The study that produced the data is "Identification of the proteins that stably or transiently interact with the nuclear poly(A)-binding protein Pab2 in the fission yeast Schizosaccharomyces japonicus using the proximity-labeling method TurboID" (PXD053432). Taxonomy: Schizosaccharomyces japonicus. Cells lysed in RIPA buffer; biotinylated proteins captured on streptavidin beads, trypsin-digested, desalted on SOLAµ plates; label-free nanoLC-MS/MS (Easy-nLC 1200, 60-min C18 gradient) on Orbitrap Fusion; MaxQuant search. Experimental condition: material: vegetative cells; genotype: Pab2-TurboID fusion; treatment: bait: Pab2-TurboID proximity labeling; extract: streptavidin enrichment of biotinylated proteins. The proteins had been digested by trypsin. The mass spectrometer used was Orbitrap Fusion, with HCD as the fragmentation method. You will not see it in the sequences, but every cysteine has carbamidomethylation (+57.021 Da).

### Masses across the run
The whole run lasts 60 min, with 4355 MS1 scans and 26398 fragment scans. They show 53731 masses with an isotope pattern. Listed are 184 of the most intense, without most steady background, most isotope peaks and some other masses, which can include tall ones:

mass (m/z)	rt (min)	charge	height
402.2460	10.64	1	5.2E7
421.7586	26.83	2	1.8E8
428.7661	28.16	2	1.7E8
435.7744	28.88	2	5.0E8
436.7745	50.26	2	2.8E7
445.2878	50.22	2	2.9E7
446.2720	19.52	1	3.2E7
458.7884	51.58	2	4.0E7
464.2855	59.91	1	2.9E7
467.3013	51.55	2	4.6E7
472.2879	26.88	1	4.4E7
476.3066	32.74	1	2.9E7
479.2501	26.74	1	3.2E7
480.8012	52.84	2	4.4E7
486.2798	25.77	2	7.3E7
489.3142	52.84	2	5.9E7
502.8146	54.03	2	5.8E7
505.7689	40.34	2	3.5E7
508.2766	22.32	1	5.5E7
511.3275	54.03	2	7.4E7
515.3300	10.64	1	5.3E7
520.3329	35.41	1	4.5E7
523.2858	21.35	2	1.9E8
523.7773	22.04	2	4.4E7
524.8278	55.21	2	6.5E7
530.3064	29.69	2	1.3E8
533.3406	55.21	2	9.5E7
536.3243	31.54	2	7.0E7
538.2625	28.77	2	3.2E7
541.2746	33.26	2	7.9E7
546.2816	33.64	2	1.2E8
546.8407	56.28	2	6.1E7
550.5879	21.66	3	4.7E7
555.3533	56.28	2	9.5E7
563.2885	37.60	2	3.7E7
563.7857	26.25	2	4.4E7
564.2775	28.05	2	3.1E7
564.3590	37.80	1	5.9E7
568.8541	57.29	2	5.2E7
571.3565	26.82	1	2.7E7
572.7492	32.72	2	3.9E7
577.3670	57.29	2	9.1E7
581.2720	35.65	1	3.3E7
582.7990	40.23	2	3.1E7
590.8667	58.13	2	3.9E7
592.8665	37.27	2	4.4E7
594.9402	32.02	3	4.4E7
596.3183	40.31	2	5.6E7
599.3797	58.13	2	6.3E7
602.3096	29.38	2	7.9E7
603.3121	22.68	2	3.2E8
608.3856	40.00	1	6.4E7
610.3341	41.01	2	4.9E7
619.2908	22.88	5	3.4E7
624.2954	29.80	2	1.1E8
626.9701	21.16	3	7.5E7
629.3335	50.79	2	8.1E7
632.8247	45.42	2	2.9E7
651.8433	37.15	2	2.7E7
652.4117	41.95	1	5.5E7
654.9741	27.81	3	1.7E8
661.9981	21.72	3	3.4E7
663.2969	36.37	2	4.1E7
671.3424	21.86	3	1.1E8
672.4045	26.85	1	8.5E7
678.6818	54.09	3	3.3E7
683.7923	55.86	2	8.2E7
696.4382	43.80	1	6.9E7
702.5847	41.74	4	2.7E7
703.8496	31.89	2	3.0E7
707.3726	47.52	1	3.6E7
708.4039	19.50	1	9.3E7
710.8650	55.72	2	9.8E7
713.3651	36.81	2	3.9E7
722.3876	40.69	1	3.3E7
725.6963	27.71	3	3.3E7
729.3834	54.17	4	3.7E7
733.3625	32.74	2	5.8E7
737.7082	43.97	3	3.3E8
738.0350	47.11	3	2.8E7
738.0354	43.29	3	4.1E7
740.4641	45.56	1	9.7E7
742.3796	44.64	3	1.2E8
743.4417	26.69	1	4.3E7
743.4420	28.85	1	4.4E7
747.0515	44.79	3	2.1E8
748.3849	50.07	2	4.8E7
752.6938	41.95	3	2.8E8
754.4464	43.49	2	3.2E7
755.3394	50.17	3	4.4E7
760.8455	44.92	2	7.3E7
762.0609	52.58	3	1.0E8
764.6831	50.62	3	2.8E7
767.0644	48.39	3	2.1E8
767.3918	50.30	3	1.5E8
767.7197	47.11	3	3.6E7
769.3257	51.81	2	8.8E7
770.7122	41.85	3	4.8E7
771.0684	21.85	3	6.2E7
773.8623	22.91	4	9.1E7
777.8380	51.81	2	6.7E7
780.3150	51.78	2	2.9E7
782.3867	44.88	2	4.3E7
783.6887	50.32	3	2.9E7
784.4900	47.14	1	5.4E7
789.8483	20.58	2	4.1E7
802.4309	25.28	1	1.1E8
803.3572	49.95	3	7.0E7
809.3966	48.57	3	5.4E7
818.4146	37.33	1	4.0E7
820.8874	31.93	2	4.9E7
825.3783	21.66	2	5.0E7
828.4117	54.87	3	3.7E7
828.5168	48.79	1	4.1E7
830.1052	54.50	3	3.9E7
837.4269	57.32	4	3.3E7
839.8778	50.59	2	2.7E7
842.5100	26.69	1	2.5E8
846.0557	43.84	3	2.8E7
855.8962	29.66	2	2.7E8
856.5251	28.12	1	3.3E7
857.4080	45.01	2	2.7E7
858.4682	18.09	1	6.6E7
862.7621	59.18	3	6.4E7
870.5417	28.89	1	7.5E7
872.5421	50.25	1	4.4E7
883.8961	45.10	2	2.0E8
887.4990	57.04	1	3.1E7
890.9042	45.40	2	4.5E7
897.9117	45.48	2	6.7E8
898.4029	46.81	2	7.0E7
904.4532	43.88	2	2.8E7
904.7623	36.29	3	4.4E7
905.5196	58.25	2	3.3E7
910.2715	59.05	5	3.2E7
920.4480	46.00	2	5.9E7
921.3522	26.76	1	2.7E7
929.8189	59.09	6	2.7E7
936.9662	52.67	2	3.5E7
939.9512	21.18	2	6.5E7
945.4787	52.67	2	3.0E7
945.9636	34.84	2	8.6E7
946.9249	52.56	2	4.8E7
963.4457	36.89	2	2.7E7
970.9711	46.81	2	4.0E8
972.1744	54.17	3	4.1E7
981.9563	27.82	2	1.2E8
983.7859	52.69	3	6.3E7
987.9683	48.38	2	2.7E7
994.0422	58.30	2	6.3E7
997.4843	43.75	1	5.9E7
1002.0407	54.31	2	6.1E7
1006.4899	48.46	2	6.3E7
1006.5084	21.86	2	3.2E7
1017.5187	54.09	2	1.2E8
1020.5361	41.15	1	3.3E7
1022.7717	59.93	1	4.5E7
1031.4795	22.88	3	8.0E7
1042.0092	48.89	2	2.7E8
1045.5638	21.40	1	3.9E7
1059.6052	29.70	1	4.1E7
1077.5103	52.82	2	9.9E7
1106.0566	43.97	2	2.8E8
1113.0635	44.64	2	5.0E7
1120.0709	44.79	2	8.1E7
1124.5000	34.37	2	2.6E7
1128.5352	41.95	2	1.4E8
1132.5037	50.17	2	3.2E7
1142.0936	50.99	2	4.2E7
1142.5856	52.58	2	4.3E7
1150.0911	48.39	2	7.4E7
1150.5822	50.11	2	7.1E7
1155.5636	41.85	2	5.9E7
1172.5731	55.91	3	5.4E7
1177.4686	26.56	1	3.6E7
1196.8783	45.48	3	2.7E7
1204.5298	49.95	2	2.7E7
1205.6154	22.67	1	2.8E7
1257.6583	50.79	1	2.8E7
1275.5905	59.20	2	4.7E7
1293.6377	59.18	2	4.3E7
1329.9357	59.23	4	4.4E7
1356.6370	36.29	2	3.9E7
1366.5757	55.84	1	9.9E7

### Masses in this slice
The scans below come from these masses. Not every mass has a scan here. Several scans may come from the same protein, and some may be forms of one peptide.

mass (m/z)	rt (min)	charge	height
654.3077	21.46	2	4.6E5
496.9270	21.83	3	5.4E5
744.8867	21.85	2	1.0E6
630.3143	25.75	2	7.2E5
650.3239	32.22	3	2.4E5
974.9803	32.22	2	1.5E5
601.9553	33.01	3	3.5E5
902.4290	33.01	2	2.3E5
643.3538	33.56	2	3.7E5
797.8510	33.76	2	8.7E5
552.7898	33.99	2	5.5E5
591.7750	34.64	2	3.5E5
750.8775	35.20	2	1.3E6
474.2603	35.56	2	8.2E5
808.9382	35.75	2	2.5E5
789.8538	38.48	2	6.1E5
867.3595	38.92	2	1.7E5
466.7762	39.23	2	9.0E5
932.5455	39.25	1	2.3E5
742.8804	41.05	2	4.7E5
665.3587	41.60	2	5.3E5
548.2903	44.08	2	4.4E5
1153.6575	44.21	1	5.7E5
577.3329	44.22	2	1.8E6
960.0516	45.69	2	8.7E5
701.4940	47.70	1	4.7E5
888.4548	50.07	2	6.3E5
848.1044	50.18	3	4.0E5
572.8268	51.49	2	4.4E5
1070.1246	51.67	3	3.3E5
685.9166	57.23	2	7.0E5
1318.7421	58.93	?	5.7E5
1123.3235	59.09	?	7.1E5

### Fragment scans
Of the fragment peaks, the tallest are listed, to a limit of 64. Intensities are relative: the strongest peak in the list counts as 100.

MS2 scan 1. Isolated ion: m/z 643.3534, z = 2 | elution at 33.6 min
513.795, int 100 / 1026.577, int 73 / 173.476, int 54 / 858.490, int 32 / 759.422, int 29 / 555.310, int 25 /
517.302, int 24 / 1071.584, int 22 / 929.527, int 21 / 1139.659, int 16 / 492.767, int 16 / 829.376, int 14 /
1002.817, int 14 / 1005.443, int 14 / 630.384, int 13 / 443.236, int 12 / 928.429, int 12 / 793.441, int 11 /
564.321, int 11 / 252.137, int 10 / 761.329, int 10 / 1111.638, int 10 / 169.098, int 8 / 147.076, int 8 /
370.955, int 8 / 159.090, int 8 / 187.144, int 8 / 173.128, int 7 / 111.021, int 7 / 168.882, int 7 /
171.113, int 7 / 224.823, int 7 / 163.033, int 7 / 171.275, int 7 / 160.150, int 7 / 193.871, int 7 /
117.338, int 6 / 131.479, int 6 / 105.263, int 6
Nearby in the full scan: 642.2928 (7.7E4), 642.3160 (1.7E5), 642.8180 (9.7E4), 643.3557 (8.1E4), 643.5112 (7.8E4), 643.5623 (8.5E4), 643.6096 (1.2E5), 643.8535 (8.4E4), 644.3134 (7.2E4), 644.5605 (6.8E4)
Peak assignments: 517.302 y5 | 630.384 y6 | 759.422 y7 | 858.490 y8 | 929.527 y9 | 1026.577 y10 | 513.795 y10++ | 564.321 y11++ | 555.310 y11-H2O++ | 169.098 int PA | 171.113 int AV
Peptide: ASTPAVELPSSVK
Estimated confidence: confident
Source protein: RNA polymerase II associated Paf1 complex (prf1, B6K856)

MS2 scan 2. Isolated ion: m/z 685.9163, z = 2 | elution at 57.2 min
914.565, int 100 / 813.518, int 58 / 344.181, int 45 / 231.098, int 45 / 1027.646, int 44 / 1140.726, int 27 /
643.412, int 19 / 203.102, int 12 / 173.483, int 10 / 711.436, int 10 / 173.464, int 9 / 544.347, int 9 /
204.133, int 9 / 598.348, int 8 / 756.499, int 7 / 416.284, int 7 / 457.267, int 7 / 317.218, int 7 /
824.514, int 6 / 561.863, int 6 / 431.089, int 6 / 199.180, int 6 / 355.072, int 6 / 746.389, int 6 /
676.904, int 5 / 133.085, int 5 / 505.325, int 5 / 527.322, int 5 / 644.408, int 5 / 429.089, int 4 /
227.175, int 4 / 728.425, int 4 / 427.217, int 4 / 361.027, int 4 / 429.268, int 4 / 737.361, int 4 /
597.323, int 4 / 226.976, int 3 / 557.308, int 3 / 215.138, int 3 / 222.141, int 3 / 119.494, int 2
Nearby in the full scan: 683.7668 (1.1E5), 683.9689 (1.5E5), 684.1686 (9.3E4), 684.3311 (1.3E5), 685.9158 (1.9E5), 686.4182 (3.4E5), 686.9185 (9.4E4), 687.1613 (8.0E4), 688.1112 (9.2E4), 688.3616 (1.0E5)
Peak assignments: 204.133 y2 | 317.218 y3 | 416.284 y4 | 544.347 y5 | 643.412 y6 | 756.499 y7 | 813.518 y8 | 914.565 y9 | 1027.646 y10 | 1140.726 y11 | 231.098 b2 | 344.181 b3 | 457.267 b4 | 728.425 b7 | 527.322 y5-NH3 | 505.325 y10-H2O++ | 561.863 y11-H2O++ | 597.323 b6-H2O | 203.102 a2 | 429.268 a4 | 676.904 p-H2O++ | 199.180 int LL-CO | 215.138 int LT | 227.175 int LL
Peptide: TELLTGIVQVIGK
Estimated confidence: confident
Source protein: Acetyl-CoA/biotin carboxylase (cut6, B6K3W9)

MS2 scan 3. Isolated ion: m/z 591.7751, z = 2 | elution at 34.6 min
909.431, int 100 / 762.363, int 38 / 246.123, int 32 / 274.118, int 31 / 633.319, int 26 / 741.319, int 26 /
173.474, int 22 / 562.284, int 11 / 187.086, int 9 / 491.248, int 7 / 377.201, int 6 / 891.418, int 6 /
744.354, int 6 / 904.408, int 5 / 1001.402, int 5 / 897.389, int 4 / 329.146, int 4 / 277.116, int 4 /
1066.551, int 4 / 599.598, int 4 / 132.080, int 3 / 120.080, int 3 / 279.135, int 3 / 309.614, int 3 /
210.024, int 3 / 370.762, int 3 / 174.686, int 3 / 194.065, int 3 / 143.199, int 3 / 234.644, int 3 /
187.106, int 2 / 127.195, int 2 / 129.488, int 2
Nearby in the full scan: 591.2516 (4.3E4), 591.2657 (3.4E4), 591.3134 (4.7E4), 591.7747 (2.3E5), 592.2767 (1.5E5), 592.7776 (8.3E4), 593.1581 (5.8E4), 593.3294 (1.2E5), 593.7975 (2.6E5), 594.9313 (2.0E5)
Peak assignments: 377.201 y3 | 491.248 y4 | 562.284 y5 | 633.319 y6 | 762.363 y7 | 909.431 y8 | 274.118 b2 | 744.354 y7-H2O | 891.418 y8-H2O | 246.123 a2 | 277.116 int FE | 120.080 imm. F
Peptide: SWFEAANTEK
Estimated confidence: confident
Source protein: Acetyl-CoA/biotin carboxylase (cut6, B6K3W9)

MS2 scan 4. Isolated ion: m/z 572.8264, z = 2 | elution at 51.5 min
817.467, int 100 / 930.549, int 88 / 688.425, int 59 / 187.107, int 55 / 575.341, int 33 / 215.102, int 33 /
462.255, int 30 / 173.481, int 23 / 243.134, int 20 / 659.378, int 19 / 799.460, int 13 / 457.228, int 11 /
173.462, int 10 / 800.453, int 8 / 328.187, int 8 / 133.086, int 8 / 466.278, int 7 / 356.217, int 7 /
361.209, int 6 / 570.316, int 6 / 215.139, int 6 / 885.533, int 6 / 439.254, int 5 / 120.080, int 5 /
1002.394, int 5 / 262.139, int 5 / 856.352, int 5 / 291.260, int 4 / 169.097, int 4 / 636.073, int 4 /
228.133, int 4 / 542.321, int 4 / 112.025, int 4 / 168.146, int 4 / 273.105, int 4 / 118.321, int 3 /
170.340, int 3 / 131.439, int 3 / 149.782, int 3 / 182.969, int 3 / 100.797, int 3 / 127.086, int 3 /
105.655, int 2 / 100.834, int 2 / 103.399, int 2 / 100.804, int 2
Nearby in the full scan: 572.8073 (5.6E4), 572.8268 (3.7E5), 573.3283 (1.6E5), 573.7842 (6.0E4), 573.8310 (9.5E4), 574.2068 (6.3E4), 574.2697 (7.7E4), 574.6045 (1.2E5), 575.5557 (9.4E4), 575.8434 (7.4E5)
Peak assignments: 262.139 y2 | 361.209 y3 | 462.255 y4 | 575.341 y5 | 688.425 y6 | 817.467 y7 | 930.549 y8 | 215.102 b2 | 328.187 b3 | 457.228 b4 | 570.316 b5 | 799.460 y7-H2O | 187.107 a2 | 542.321 a5 | 215.139 int LT | 243.134 int IE | 356.217 int IEL
Peptide: DVIELLTVDK
Estimated confidence: confident
Source protein: Acetyl-CoA/biotin carboxylase (cut6, B6K3W9)

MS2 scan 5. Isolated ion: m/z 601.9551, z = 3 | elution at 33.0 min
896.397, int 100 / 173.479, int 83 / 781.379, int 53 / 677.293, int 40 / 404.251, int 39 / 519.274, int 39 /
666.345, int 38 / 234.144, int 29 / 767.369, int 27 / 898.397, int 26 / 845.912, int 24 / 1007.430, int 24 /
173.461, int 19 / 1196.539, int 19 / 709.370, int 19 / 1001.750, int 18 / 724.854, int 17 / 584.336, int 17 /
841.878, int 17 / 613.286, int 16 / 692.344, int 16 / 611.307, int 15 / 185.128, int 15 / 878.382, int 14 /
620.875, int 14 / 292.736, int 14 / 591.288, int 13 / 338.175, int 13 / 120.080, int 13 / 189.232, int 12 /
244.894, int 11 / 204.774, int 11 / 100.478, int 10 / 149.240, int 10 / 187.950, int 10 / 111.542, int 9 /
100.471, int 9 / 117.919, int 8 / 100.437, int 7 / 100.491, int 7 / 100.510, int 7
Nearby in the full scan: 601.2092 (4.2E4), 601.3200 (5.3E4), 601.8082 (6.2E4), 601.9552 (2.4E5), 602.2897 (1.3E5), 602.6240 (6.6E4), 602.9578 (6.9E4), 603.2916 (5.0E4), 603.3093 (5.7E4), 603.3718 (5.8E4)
Peak assignments: 234.144 y2 | 404.251 y4 | 519.274 y5 | 666.345 y6 | 781.379 y7 | 896.397 y8 | 1196.539 y11 | 767.369 y14++ | 709.370 b7 | 878.382 y8-H2O | 1007.430 y9-NH3 | 591.288 b6-NH3 | 692.344 b7-NH3 | 120.080 imm. F
Peptide: NGVSHLTAQDDFDGISK
Estimated confidence: confident
Source protein: Acetyl-CoA/biotin carboxylase (cut6, B6K3W9)

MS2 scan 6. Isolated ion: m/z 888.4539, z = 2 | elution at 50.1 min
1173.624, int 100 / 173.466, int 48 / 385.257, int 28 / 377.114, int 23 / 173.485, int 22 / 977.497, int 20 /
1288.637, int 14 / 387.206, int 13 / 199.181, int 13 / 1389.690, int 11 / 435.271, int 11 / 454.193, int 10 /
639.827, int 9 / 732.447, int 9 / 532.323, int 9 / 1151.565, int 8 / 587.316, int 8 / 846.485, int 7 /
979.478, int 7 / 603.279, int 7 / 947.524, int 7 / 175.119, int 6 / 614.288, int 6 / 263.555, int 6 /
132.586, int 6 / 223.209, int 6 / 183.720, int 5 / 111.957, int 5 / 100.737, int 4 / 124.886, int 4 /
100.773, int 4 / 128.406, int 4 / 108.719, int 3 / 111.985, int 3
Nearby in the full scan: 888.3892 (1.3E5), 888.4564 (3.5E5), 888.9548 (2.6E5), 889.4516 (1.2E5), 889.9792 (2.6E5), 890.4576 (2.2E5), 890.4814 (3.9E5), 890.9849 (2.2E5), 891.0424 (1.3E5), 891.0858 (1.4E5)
Peak assignments: 175.119 y1 | 385.257 y3 | 532.323 y4 | 732.447 y6 | 846.485 y7 | 947.524 y8 | 1173.624 y10 | 587.316 y10++ | 1288.637 y11 | 1389.690 y12 | 387.206 b3 | 603.279 b5 | 199.181 a2 | 377.114 int CTD
Peptide: IICTDPETNSLFPLR
Estimated confidence: confident
Source protein: Acetyl-CoA/biotin carboxylase (cut6, B6K3W9)

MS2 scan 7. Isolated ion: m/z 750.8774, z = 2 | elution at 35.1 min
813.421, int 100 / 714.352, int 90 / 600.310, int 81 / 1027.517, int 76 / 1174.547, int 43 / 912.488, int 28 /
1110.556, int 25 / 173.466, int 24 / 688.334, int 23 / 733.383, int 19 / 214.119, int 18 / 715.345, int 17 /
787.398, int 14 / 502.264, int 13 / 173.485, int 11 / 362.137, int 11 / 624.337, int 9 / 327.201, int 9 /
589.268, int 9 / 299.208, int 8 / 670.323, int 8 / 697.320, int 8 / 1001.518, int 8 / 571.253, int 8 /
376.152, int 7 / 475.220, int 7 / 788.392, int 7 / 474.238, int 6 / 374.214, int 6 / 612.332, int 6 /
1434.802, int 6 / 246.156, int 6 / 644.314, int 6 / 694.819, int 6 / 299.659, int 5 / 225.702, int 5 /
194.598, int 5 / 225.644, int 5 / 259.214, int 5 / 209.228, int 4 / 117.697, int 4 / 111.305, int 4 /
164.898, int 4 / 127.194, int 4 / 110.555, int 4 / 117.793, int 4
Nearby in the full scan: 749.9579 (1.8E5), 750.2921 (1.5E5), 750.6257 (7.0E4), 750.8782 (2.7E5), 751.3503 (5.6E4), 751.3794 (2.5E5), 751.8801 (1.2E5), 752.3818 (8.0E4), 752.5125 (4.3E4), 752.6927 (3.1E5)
Peak assignments: 246.156 y2 | 374.214 y3 | 600.310 y5 | 714.352 y6 | 813.421 y7 | 912.488 y8 | 1027.517 y9 | 1174.547 y10 | 214.119 b3 | 327.201 b4 | 474.238 b5 | 589.268 b6 | 688.334 b7 | 787.398 b8 | 697.320 y6-NH3 | 1110.556 y10-CH4SO | 571.253 b6-H2O | 624.337 b7-CH4SO | 670.323 b7-H2O | 299.208 a4 | 362.137 int M(+15.99)DV | 376.152 int IM(+15.99)D | 475.220 int VIM(+15.99)D
Peptide: GGVIM(+15.99)DVVNPEQAR
Estimated confidence: confident
Source protein: pyridoxal 5'-phosphate synthase (glutamine hydrolyzing) (snz1, B6JV77)

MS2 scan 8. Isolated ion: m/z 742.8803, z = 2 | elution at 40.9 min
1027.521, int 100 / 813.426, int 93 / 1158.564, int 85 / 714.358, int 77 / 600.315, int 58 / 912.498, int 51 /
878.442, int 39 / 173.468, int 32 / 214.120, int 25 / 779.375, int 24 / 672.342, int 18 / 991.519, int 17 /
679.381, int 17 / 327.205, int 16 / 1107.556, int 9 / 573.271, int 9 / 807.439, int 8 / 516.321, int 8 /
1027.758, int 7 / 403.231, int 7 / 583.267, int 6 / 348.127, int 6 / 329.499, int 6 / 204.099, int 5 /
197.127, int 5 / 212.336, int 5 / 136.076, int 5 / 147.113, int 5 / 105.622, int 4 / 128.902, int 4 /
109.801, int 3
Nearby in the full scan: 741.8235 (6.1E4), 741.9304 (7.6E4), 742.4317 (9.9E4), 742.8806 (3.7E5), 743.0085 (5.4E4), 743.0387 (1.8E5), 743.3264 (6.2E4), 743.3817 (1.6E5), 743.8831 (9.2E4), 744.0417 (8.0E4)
Relative to scan 7, this peptide measures about 15.99 Da lighter. The peaks in common include that scan's b3, b4, y5, y6, y7, y8 and y9. Shifted by that mass: scan 7's b6 to 573.271, b7 to 672.342, y10 to 1158.564.
Peak assignments: 600.315 y5 | 714.358 y6 | 813.426 y7 | 912.498 y8 | 1027.521 y9 | 1158.564 y10 | 214.120 b3 | 327.205 b4 | 573.271 b6 | 672.342 b7
Peptide: GGVIMDVVNPEQAR
Estimated confidence: confident
Source protein: pyridoxal 5'-phosphate synthase (glutamine hydrolyzing) (snz1, B6JV77)

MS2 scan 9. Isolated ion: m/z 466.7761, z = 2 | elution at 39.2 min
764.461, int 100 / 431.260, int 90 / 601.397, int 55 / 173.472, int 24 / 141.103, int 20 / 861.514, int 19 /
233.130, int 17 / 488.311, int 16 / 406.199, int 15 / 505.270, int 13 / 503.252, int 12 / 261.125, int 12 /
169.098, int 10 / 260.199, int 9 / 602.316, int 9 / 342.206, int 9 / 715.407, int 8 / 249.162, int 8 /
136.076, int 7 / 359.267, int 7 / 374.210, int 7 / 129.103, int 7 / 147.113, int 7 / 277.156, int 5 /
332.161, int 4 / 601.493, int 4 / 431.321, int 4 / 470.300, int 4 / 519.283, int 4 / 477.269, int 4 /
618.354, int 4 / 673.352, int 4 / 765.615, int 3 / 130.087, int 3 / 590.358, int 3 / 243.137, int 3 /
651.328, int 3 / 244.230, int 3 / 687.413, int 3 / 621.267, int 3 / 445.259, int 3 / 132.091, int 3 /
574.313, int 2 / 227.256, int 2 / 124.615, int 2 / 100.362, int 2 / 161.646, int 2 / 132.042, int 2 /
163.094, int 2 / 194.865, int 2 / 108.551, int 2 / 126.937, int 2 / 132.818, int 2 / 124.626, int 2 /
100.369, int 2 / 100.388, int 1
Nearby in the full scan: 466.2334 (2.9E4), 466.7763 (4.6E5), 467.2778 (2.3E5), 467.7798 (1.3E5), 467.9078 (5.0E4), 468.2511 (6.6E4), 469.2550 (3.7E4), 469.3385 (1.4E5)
Peak assignments: 147.113 y1 | 260.199 y2 | 359.267 y3 | 488.311 y4 | 601.397 y5 | 764.461 y6 | 861.514 y7 | 431.260 y7++ | 169.098 b2 | 332.161 b3 | 129.103 y1-H2O | 130.087 y1-NH3 | 470.300 y4-H2O | 141.103 a2 | 233.130 int PY-CO | 243.137 int LE | 249.162 int YL-CO | 261.125 int PY | 277.156 int YL | 342.206 int LEV | 374.210 int PYL | 406.199 int YLE | 503.252 int PYLE | 505.270 int YLEV | 715.407 int PYLEVL | 136.076 imm. Y
Peptide: APYLEVLK
Estimated confidence: confident
Source protein: Acetyl-CoA/biotin carboxylase (cut6, B6K3W9)

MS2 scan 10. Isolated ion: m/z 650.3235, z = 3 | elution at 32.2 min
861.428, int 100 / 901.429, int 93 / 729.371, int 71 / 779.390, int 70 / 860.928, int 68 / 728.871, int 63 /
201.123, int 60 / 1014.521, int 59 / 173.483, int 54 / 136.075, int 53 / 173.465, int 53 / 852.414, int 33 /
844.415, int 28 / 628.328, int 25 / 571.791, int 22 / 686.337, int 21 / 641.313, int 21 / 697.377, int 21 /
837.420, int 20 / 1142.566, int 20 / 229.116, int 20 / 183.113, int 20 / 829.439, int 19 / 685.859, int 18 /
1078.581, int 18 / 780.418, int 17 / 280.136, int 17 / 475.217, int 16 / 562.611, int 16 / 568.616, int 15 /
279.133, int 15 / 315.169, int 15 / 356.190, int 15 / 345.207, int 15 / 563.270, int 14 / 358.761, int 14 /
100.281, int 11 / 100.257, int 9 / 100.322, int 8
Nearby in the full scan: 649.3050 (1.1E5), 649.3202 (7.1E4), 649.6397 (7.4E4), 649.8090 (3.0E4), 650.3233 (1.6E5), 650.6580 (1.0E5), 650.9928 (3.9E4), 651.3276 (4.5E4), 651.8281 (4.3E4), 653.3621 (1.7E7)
Peak assignments: 686.337 y5 | 844.415 y7 | 901.429 y8 | 1014.521 y9 | 1142.566 y10 | 571.791 y10++ | 628.328 y11++ | 728.871 y13++ | 779.390 y14++ | 860.928 y15++ | 229.116 b2 | 563.270 y10-NH3++ | 852.414 y15-NH3++ | 475.217 b4-H2O | 201.123 a2 | 356.190 int NLQ | 136.075 imm. Y | 729.371 y13++ 13C | 861.428 y15++ 13C
Peptide: EVYTSNLQLGGTQVM(+15.99)HR
Estimated confidence: confident
Source protein: Acetyl-CoA/biotin carboxylase (cut6, B6K3W9)

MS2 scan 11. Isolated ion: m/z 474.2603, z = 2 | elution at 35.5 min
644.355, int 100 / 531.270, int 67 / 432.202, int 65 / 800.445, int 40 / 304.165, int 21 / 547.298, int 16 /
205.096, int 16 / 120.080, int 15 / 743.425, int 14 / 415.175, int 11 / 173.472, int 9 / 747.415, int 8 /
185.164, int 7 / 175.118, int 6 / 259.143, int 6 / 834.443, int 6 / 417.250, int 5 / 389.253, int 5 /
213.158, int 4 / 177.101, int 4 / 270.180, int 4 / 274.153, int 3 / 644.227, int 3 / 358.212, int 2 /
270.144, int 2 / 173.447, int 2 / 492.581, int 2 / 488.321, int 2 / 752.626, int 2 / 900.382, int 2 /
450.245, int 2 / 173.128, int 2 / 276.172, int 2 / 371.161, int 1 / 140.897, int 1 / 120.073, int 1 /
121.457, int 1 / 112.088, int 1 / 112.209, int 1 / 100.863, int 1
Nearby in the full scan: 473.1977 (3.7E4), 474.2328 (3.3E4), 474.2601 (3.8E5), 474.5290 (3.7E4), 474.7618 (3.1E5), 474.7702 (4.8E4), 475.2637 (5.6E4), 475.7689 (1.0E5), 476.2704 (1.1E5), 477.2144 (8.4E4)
Peak assignments: 175.118 y1 | 432.202 y3 | 531.270 y4 | 644.355 y5 | 743.425 y6 | 800.445 y7 | 205.096 b2 | 304.165 b3 | 417.250 b4 | 415.175 y3-NH3 | 177.101 a2 | 276.172 a3 | 389.253 a4 | 185.164 int VI-CO | 213.158 int VI | 270.180 int GVI | 112.088 imm. R-NH3 | 120.080 imm. F
Peptide: FGVIVPCR
Estimated confidence: confident
Source protein: Acetyl-CoA/biotin carboxylase (cut6, B6K3W9)

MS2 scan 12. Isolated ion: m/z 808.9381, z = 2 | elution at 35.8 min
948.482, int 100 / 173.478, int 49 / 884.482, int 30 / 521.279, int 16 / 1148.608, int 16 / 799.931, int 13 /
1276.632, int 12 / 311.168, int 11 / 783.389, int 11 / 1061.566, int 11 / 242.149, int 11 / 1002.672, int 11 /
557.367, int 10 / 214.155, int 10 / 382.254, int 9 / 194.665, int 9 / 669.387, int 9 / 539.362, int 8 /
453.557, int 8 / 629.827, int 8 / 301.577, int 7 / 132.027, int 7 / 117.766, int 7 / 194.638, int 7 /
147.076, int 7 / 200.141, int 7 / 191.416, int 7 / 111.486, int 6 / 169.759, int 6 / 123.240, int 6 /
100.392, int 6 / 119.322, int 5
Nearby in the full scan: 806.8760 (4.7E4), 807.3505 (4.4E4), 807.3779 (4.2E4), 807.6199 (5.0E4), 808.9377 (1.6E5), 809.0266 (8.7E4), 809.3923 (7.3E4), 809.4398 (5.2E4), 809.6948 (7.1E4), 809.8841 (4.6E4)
Peak assignments: 948.482 y9 | 1061.566 y10 | 1148.608 y11 | 1276.632 y12 | 242.149 b2 | 669.387 b6 | 884.482 y9-CH4SO | 629.827 y12-H2O++ | 214.155 a2 | 799.931 p-H2O++
Peptide: QLVQSIPSM(+15.99)TLANAK
Estimated confidence: probable
Source protein: Acetyl-CoA/biotin carboxylase (cut6, B6K3W9)

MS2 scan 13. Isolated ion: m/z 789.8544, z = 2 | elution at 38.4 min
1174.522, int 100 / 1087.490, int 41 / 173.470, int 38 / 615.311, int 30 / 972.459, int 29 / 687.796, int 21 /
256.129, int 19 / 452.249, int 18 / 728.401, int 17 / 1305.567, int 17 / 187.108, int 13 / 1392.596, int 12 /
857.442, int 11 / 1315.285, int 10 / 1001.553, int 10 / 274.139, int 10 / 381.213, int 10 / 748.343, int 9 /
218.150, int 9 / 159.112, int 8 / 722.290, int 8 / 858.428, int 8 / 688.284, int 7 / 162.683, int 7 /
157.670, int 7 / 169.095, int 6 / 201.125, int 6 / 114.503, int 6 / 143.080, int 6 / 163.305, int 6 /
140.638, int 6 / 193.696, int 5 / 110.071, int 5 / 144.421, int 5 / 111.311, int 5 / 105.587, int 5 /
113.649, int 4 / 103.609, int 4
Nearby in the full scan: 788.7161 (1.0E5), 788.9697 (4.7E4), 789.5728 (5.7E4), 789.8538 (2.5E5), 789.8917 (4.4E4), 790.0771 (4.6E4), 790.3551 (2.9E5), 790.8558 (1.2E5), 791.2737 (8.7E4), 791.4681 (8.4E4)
Peak assignments: 218.150 y2 | 381.213 y3 | 452.249 y4 | 615.311 y5 | 728.401 y6 | 857.442 y7 | 972.459 y8 | 1087.490 y9 | 1174.522 y10 | 1305.567 y11 | 1392.596 y12 | 187.108 b2 | 274.139 b3 | 201.125 y2-NH3 | 687.796 y12-H2O++ | 688.284 y12-NH3++ | 169.095 b2-H2O | 256.129 b3-H2O | 159.112 a2
Peptide: VSSMSDDELYAYAK
Estimated confidence: confident
Source protein: pyridoxal 5'-phosphate synthase (glutamine hydrolyzing) (snz1, B6JV77)

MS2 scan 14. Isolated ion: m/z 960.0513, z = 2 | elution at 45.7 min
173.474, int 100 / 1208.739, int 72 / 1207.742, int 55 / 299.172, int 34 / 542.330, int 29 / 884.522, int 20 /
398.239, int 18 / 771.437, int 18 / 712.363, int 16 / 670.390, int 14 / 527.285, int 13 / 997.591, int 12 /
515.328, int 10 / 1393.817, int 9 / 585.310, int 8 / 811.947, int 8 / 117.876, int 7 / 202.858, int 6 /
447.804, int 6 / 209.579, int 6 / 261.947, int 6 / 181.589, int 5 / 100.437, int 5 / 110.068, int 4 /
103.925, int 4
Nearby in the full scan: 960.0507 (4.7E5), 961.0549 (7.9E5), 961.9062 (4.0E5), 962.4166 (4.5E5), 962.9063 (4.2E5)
Peak assignments: 542.330 y5 | 670.390 y7 | 771.437 y8 | 884.522 y9 | 1207.742 y12 | 299.172 b3 | 398.239 b4 | 527.285 b5 | 712.363 b7 | 1208.739 y12 13C
Peptide: AVQVEGQPIILTGAPALNK
Estimated confidence: confident
Source protein: Acetyl-CoA/biotin carboxylase (cut6, B6K3W9)

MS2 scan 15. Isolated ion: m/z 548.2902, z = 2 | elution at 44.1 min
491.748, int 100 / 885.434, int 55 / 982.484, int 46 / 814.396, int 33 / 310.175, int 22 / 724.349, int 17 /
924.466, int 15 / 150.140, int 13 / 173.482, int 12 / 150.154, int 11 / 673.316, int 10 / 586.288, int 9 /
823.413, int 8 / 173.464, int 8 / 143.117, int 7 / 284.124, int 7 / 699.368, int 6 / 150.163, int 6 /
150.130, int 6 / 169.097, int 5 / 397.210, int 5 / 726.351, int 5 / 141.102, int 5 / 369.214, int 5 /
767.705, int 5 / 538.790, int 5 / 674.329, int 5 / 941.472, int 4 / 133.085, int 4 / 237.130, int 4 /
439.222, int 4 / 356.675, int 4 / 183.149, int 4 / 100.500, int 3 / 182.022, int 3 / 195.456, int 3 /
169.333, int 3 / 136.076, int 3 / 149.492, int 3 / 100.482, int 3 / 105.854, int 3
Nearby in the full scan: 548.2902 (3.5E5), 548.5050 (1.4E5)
Peak assignments: 310.175 y2 | 439.222 y3 | 586.288 y4 | 699.368 y5 | 814.396 y6 | 885.434 y7 | 982.484 y8 | 491.748 y8++ | 397.210 b4 | 183.149 a2 | 369.214 a4 | 141.102 int PA-CO | 169.097 int PA | 284.124 int PAD | 673.316 int PADIFE | 136.076 imm. Y
Peptide: IPADIFEYK
Estimated confidence: confident
Source protein: Acetyl-CoA/biotin carboxylase (cut6, B6K3W9)

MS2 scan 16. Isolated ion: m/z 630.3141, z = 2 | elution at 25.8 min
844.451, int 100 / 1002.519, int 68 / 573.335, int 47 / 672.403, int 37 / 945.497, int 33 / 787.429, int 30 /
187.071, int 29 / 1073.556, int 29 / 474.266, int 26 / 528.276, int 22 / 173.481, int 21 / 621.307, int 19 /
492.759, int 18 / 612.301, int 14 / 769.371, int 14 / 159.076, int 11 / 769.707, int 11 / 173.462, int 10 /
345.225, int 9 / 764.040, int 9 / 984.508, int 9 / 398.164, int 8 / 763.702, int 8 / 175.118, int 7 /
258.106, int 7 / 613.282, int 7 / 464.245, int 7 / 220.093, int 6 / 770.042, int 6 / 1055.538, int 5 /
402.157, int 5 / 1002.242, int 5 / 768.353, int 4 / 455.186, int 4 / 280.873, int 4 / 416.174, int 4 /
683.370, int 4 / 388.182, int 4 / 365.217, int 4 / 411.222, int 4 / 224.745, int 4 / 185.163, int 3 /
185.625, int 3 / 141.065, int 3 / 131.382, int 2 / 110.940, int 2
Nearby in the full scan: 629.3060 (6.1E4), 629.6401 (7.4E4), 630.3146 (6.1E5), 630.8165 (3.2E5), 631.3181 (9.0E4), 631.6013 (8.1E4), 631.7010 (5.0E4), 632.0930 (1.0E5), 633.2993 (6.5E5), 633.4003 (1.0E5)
Peak assignments: 175.118 y1 | 345.225 y3 | 474.266 y4 | 573.335 y5 | 672.403 y6 | 787.429 y7 | 844.451 y8 | 945.497 y9 | 1002.519 y10 | 1073.556 y11 | 187.071 b2 | 258.106 b3 | 416.174 b5 | 464.245 y9-H2O++ | 984.508 y10-H2O | 492.759 y10-H2O++ | 1055.538 y11-H2O | 528.276 y11-H2O++ | 398.164 b5-H2O | 455.186 b6-H2O | 768.353 b9-H2O | 159.076 a2 | 388.182 a5 | 621.307 p-H2O++
Peptide: GEAGTGDVVEAVR
Estimated confidence: confident
Source protein: pyridoxal 5'-phosphate synthase (glutamine hydrolyzing) (snz1, B6JV77)

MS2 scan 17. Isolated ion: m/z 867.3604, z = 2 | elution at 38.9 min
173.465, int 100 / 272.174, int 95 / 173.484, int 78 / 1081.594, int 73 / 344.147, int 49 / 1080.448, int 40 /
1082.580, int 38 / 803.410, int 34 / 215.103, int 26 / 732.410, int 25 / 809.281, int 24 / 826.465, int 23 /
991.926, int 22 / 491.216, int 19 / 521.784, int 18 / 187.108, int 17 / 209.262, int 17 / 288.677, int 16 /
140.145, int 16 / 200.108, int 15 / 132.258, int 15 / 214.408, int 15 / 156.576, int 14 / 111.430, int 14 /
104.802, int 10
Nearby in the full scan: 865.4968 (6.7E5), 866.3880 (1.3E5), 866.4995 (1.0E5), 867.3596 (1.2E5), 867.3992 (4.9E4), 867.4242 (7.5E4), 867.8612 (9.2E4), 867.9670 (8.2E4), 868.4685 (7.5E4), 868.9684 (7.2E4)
Peak assignments: 272.174 y2 | 1080.448 y9 | 215.103 b2 | 344.147 b3 | 491.216 b4 | 187.108 a2
Peptide: DVEFYPNM(+15.99)N(+0.98)GYDPR
Estimated confidence: unlikely
Close rivals: DVEFYPN(+0.98)M(+15.99)NGYDPR, unlikely
Source protein: Acetyl-CoA/biotin carboxylase (cut6, B6K3W9), if the peptide is right

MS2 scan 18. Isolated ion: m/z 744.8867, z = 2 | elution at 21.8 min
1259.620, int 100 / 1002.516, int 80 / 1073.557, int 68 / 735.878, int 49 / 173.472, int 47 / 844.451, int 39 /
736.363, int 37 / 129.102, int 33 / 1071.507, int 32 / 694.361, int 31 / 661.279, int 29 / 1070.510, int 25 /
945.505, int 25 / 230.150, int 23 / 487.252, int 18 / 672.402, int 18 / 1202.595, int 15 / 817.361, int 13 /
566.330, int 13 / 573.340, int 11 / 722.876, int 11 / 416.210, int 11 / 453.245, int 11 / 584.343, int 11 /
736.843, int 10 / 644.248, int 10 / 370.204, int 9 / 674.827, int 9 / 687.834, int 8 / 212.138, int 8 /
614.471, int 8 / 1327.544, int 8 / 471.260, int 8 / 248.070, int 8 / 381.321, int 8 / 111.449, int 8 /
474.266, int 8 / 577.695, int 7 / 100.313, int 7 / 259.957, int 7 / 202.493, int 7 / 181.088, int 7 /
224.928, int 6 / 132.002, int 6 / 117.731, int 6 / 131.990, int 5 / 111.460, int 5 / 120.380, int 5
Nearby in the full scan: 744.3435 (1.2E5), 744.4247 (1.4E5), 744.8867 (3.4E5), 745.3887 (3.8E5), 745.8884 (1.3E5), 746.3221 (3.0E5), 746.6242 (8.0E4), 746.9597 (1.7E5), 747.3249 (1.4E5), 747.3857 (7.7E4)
Against scan 16, the neutral mass is about 229.15 Da heavier. Recurring here: that scan's y4, y5, y6, y8, y9, y10 and y11. Moved by the same mass: that scan's b2 to 416.210 (b4 here), b3 to 487.252 (b5 here).
Peak assignments: 474.266 y4 | 573.340 y5 | 672.402 y6 | 844.451 y8 | 945.505 y9 | 1002.516 y10 | 1073.557 y11 | 1202.595 y12 | 1259.620 y13 | 694.361 y14++ | 230.150 b2 | 416.210 b4 | 487.252 b5 | 817.361 b9 | 212.138 b2-H2O | 735.878 p-H2O++ | 736.363 p-NH3++
Peptide: TKGEAGTGDVVEAVR
Estimated confidence: confident
Source protein: pyridoxal 5'-phosphate synthase (glutamine hydrolyzing) (snz1, B6JV77)

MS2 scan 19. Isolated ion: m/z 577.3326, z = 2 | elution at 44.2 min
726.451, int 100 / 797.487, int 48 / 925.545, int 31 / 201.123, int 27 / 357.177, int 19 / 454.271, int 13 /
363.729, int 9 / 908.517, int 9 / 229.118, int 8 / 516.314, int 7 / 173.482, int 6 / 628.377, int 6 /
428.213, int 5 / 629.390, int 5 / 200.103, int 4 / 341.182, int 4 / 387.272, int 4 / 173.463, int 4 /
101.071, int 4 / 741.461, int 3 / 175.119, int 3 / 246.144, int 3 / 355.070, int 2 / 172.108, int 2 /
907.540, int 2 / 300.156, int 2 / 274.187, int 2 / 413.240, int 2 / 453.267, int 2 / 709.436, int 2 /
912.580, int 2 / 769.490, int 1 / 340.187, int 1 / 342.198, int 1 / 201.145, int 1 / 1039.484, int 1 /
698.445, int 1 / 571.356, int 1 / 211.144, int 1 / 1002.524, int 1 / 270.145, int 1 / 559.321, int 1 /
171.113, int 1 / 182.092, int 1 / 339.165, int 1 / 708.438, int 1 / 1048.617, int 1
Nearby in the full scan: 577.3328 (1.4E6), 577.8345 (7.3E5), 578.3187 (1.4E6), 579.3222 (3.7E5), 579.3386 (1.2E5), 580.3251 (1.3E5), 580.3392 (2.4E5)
Peak assignments: 175.119 y1 | 274.187 y2 | 387.272 y3 | 516.314 y4 | 726.451 y6 | 363.729 y6++ | 797.487 y7 | 925.545 y8 | 229.118 b2 | 357.177 b3 | 428.213 b4 | 708.438 y6-H2O | 907.540 y8-H2O | 908.517 y8-NH3 | 454.271 y8-H2O++ | 339.165 b3-H2O | 201.123 a2 | 172.108 int QA-CO | 200.103 int QA | 211.144 int PI | 340.187 int PIE | 453.267 int PIEL | 101.071 imm. Q
Peptide: DIQAPIELVR
Estimated confidence: confident
Source protein: pyridoxal 5'-phosphate synthase (glutamine hydrolyzing) (snz1, B6JV77)

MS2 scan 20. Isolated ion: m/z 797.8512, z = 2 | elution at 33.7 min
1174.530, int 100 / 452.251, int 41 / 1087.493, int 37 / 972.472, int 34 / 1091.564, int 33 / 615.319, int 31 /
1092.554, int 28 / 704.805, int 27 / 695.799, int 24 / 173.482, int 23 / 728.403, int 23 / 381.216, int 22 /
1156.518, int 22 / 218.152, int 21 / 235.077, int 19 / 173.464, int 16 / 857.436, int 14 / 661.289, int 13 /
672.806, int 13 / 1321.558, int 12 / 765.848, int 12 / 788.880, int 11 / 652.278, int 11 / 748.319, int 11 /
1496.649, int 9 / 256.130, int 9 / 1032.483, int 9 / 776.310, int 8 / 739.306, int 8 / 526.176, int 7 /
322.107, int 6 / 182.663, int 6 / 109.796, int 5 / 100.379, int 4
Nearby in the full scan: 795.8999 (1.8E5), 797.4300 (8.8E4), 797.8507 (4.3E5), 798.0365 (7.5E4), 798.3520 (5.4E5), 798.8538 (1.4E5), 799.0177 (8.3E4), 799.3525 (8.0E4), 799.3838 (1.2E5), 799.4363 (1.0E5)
Relative to scan 13, the neutral mass is about 15.99 Da heavier. Recurring here: scan 13's y3, y4, y5, y6, y7, y8, y9 and y10. Moved by the same mass: that scan's y11 to 1321.558.
Peak assignments: 218.152 y2 | 381.216 y3 | 452.251 y4 | 615.319 y5 | 728.403 y6 | 857.436 y7 | 972.472 y8 | 1087.493 y9 | 1174.530 y10 | 1321.558 y11 | 661.289 y11++ | 704.805 y12++ | 748.319 y13++ | 1156.518 y10-H2O | 652.278 y11-H2O++ | 672.806 y12-CH4SO++ | 695.799 y12-H2O++ | 739.306 y13-H2O++ | 256.130 b3-H2O | 235.077 int SM(+15.99) | 322.107 int SSM(+15.99)
Peptide: VSSM(+15.99)SDDELYAYAK
Estimated confidence: confident
Source protein: pyridoxal 5'-phosphate synthase (glutamine hydrolyzing) (snz1, B6JV77)

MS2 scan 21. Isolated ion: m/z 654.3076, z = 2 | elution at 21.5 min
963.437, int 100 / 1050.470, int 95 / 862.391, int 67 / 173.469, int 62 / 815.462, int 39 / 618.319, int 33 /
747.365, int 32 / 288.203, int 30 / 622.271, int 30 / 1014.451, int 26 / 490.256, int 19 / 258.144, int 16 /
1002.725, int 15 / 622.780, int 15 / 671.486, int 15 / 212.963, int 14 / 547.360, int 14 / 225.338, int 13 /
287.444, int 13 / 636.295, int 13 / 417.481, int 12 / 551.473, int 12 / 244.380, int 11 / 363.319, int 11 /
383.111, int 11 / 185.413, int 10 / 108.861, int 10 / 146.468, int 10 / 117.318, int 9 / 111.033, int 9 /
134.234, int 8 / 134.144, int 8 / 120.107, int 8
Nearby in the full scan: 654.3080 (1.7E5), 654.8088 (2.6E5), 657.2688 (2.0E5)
Peak assignments: 288.203 y2 | 618.319 y5 | 747.365 y6 | 862.391 y7 | 963.437 y8 | 1050.470 y9 | 258.144 b3
Peptide: SGLSTDEQSDIR
Estimated confidence: confident
Source protein: Acetyl-CoA/biotin carboxylase (cut6, B6K3W9)

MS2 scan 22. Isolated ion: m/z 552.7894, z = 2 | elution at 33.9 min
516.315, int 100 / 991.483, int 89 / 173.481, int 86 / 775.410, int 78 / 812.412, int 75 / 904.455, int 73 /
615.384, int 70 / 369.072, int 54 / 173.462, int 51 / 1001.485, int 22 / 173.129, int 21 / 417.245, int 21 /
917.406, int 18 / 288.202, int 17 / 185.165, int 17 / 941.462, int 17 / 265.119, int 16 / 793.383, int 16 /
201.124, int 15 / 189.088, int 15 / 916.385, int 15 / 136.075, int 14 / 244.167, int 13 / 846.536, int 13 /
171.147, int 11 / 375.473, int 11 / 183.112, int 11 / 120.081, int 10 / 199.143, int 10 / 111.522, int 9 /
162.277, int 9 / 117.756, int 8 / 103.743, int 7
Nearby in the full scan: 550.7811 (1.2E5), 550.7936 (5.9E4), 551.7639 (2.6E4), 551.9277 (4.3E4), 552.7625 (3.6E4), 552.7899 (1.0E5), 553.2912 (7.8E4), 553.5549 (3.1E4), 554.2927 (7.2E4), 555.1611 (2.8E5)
Peak assignments: 288.202 y2 | 417.245 y3 | 516.315 y4 | 615.384 y5 | 775.410 y6 | 904.455 y7 | 991.483 y8 | 201.124 b2 | 183.112 b2-H2O | 173.129 a2 | 171.147 int VV-CO | 199.143 int VV
Peptide: LSECVVELR
Estimated confidence: confident
Source protein: Acetyl-CoA/biotin carboxylase (cut6, B6K3W9)

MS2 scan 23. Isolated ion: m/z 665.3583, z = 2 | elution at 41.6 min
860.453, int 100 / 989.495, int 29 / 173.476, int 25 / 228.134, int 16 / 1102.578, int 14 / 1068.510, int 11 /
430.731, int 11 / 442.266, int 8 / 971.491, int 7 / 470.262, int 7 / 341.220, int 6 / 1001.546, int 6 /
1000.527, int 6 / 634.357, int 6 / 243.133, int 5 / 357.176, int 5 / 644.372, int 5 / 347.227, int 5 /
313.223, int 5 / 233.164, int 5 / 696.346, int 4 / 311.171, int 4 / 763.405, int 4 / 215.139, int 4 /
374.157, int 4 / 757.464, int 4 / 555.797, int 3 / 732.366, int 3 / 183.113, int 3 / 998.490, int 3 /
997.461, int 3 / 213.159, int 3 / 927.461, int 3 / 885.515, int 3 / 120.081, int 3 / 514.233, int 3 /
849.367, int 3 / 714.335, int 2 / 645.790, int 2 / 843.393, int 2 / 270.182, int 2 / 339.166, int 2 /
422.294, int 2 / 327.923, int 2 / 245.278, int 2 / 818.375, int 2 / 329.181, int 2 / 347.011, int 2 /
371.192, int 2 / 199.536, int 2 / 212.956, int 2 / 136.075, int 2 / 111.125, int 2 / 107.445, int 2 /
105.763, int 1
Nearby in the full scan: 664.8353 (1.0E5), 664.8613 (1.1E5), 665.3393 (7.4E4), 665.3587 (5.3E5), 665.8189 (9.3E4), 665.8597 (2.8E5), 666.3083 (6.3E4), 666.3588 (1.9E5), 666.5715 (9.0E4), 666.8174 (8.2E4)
Peak assignments: 347.227 y3 | 634.357 y6 | 763.405 y7 | 860.453 y8 | 430.731 y8++ | 989.495 y9 | 1102.578 y10 | 228.134 b3 | 341.220 b4 | 470.262 b5 | 696.346 b7 | 971.491 y9-H2O | 313.223 a4 | 442.266 a5 | 213.159 int VL | 215.139 int LE-CO | 243.133 int LE | 270.182 int GVL | 514.233 int PEGMV
Peptide: AGVLEPEGMVSIK
Estimated confidence: confident
Source protein: Acetyl-CoA/biotin carboxylase (cut6, B6K3W9)

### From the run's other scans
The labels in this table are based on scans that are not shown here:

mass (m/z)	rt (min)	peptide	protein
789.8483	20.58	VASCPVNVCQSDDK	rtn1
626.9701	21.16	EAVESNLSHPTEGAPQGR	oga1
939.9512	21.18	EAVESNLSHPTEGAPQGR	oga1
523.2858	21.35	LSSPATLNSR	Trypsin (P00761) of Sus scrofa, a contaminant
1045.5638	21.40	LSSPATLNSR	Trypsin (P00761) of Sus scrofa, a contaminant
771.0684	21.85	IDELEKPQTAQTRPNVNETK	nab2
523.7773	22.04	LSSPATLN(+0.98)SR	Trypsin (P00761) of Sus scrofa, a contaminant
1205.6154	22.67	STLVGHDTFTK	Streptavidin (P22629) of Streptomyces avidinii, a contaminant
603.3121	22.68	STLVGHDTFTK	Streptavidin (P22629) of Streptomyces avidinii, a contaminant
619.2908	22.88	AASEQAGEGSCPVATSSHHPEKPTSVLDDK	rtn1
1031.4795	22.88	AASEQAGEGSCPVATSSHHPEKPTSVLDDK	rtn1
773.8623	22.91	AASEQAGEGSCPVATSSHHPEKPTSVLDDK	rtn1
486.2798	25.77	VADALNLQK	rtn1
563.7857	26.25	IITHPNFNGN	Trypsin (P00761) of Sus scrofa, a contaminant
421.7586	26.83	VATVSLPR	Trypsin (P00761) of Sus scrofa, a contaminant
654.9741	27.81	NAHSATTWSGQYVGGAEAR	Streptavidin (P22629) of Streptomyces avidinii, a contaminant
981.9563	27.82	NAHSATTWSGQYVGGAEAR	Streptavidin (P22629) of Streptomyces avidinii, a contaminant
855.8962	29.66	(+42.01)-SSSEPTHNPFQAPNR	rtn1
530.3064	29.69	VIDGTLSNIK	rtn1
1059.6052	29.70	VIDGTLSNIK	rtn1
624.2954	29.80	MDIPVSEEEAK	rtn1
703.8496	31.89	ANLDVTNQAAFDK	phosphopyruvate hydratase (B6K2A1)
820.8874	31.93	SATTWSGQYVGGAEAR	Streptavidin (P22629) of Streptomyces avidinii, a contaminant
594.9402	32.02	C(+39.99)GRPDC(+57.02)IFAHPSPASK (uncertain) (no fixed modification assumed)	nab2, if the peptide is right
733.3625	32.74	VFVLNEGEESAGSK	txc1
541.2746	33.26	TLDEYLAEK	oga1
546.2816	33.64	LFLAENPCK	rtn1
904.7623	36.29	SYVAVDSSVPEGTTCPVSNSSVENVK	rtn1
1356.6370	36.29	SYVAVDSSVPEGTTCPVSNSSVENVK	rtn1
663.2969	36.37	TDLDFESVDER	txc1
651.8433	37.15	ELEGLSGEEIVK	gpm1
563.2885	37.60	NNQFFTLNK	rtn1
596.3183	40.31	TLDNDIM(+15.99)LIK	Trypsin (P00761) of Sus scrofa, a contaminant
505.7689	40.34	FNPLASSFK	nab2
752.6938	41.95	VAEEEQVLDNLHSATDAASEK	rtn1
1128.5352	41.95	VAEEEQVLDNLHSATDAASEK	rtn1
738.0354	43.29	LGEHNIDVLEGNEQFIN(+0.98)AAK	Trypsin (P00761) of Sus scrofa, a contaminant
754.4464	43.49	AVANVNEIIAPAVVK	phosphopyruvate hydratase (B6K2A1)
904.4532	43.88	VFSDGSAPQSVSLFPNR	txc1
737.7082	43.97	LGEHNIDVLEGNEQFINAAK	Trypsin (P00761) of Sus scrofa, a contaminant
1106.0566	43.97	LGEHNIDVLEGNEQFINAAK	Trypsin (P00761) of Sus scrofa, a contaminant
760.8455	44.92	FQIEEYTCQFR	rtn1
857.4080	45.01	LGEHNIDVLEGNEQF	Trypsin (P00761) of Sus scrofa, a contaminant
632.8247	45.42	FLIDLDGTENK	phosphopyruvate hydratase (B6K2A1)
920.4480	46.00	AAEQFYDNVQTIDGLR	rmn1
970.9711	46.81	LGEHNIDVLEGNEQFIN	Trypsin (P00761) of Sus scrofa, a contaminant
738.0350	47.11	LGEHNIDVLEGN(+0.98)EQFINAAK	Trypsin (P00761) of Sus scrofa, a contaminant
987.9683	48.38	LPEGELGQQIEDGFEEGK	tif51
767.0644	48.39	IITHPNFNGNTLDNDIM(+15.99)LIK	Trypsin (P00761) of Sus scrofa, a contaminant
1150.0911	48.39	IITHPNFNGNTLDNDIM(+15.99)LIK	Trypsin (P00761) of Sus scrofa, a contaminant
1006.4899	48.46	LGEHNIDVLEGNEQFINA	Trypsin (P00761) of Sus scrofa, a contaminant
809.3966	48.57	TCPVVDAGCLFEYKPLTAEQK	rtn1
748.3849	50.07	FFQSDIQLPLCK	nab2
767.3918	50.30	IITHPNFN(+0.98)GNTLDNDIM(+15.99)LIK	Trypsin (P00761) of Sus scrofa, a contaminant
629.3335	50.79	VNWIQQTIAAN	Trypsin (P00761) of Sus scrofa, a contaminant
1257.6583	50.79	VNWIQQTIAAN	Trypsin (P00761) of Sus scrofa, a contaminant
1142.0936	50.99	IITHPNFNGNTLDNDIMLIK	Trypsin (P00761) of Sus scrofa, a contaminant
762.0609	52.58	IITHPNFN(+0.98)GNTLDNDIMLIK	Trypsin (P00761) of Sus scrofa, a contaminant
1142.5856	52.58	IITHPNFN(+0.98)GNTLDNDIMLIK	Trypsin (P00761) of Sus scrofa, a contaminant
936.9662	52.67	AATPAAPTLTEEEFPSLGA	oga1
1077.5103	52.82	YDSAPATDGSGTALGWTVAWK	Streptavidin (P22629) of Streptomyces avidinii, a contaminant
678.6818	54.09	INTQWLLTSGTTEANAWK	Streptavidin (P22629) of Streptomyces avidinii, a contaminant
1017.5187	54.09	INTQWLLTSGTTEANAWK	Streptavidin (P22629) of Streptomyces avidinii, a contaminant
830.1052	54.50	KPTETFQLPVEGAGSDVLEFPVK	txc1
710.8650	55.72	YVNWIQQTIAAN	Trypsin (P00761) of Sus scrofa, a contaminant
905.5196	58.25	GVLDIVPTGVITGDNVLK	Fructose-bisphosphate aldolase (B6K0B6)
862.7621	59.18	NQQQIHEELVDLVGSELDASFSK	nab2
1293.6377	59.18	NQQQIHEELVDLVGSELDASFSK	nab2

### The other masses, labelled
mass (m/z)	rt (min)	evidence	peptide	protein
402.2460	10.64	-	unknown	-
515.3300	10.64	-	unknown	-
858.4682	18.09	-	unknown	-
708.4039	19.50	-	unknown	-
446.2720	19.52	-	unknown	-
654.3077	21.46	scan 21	SGLSTDEQSDIR	cut6
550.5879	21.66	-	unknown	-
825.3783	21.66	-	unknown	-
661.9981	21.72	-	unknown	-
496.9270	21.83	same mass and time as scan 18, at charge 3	TKGEAGTGDVVEAVR	snz1
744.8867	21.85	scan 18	TKGEAGTGDVVEAVR	snz1
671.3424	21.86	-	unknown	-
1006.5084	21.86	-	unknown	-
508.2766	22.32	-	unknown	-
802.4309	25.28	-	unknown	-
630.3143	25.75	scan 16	GEAGTGDVVEAVR	snz1
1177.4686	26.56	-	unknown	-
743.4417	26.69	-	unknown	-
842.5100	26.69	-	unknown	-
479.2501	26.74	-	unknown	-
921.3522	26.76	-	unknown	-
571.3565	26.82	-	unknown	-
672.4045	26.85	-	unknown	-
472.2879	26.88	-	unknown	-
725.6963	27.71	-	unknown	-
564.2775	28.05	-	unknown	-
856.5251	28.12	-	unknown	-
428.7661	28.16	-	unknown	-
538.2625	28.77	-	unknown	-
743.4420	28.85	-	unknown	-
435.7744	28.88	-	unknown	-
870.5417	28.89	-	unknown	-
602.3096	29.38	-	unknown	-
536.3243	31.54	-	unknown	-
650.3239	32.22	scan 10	EVYTSNLQLGGTQVM(+15.99)HR	cut6
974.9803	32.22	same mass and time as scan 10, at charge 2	EVYTSNLQLGGTQVM(+15.99)HR	cut6
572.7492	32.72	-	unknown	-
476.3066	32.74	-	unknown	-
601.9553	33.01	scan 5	NGVSHLTAQDDFDGISK	cut6
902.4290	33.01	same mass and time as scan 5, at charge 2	NGVSHLTAQDDFDGISK	cut6
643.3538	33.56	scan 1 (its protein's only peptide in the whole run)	ASTPAVELPSSVK	prf1 (rests on one peptide)
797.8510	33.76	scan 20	VSSM(+15.99)SDDELYAYAK	snz1
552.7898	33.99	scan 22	LSECVVELR	cut6
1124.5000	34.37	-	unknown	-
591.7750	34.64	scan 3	SWFEAANTEK	cut6
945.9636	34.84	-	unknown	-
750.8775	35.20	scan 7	GGVIM(+15.99)DVVNPEQAR	snz1
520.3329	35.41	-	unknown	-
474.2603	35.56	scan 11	FGVIVPCR	cut6
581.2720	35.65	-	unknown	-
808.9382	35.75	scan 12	QLVQSIPSM(+15.99)TLANAK	cut6
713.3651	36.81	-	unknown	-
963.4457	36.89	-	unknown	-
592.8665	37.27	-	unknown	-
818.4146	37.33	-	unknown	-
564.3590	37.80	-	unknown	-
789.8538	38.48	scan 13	VSSMSDDELYAYAK	snz1
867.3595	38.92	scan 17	DVEFYPNM(+15.99)N(+0.98)GYDPR (only a guess)	cut6, if the peptide is right
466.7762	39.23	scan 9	APYLEVLK	cut6
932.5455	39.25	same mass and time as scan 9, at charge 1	APYLEVLK	cut6
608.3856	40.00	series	probably an ethoxylated polymer, in a series with steps of C2H4O	-
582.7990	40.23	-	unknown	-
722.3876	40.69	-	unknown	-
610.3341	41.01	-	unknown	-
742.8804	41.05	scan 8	GGVIMDVVNPEQAR	snz1
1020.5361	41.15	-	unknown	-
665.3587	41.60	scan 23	AGVLEPEGMVSIK	cut6
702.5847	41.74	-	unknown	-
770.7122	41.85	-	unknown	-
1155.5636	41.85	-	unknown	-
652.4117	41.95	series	probably an ethoxylated polymer, in a series with steps of C2H4O	-
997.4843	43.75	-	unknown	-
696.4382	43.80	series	probably an ethoxylated polymer, in a series with steps of C2H4O	-
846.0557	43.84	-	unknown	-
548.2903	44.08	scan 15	IPADIFEYK	cut6
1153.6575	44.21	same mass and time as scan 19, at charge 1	DIQAPIELVR	snz1
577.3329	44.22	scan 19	DIQAPIELVR	snz1
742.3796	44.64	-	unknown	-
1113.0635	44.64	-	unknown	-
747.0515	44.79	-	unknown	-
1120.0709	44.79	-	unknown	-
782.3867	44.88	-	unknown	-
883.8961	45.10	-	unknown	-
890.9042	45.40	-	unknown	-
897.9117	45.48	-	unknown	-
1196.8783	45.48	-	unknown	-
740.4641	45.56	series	probably an ethoxylated polymer, in a series with steps of C2H4O	-
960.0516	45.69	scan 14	AVQVEGQPIILTGAPALNK	cut6
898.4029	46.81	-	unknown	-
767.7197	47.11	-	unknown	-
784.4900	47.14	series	probably an ethoxylated polymer, in a series with steps of C2H4O	-
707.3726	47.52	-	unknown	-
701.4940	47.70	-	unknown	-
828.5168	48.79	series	probably an ethoxylated polymer, in a series with steps of C2H4O	-
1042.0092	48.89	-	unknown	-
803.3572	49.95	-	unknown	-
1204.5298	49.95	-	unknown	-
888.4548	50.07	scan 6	IICTDPETNSLFPLR	cut6
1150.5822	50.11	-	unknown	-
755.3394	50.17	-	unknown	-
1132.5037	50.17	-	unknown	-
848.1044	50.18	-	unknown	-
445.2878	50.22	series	probably an ethoxylated polymer, in a series with steps of C2H4O	-
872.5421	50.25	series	probably an ethoxylated polymer, in a series with steps of C2H4O	-
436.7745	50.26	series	probably an ethoxylated polymer, in a series with steps of C2H4O	-
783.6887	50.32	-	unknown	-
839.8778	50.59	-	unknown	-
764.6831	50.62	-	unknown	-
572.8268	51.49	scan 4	DVIELLTVDK	cut6
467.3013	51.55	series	probably an ethoxylated polymer, in a series with steps of C2H4O	-
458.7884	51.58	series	probably an ethoxylated polymer, in a series with steps of C2H4O	-
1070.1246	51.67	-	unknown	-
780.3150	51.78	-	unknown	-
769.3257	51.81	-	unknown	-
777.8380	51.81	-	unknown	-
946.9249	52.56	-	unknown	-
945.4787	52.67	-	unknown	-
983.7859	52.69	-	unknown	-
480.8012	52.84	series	probably an ethoxylated polymer, in a series with steps of C2H4O	-
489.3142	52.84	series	probably an ethoxylated polymer, in a series with steps of C2H4O	-
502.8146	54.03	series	probably an ethoxylated polymer, in a series with steps of C2H4O	-
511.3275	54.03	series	probably an ethoxylated polymer, in a series with steps of C2H4O	-
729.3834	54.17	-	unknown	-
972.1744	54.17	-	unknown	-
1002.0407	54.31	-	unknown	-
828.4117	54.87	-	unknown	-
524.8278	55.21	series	probably an ethoxylated polymer, in a series with steps of C2H4O	-
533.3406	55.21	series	probably an ethoxylated polymer, in a series with steps of C2H4O	-
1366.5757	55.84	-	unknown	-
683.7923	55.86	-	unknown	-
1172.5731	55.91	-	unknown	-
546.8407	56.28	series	probably an ethoxylated polymer, in a series with steps of C2H4O	-
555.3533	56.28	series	probably an ethoxylated polymer, in a series with steps of C2H4O	-
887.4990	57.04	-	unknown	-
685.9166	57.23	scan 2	TELLTGIVQVIGK	cut6
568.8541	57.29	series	probably an ethoxylated polymer, in a series with steps of C2H4O	-
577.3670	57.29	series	probably an ethoxylated polymer, in a series with steps of C2H4O	-
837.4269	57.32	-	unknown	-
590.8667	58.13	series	probably an ethoxylated polymer, in a series with steps of C2H4O	-
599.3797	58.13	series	probably an ethoxylated polymer, in a series with steps of C2H4O	-
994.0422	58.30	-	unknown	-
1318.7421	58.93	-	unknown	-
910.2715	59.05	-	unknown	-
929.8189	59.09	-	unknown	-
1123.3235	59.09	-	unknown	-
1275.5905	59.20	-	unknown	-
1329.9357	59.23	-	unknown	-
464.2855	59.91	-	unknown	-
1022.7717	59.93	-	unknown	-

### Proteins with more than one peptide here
- Scans 2, 3, 4, 5, 6, 9, 10, 11, 12, 14, 15, 21, 22 and 23: 14 peptides of Acetyl-CoA/biotin carboxylase (cut6, B6K3W9). These scans cover residues 1092-1099, 1211-1218, 1281-1289, 1478-1492, 1584-1592, 1797-1815, 1820-1853, 2072-2084, 2111-2122, 2188-2202, 2207-2216 and 2251-2273 of its 2289 residues. Scan 17 may belong here too.
- Scans 7, 8, 13, 16, 18, 19 and 20: 5 peptides of pyridoxal 5'-phosphate synthase (glutamine hydrolyzing) (snz1, B6JV77). These scans cover residues 23-36, 152-166 and 178-201 of its 298 residues.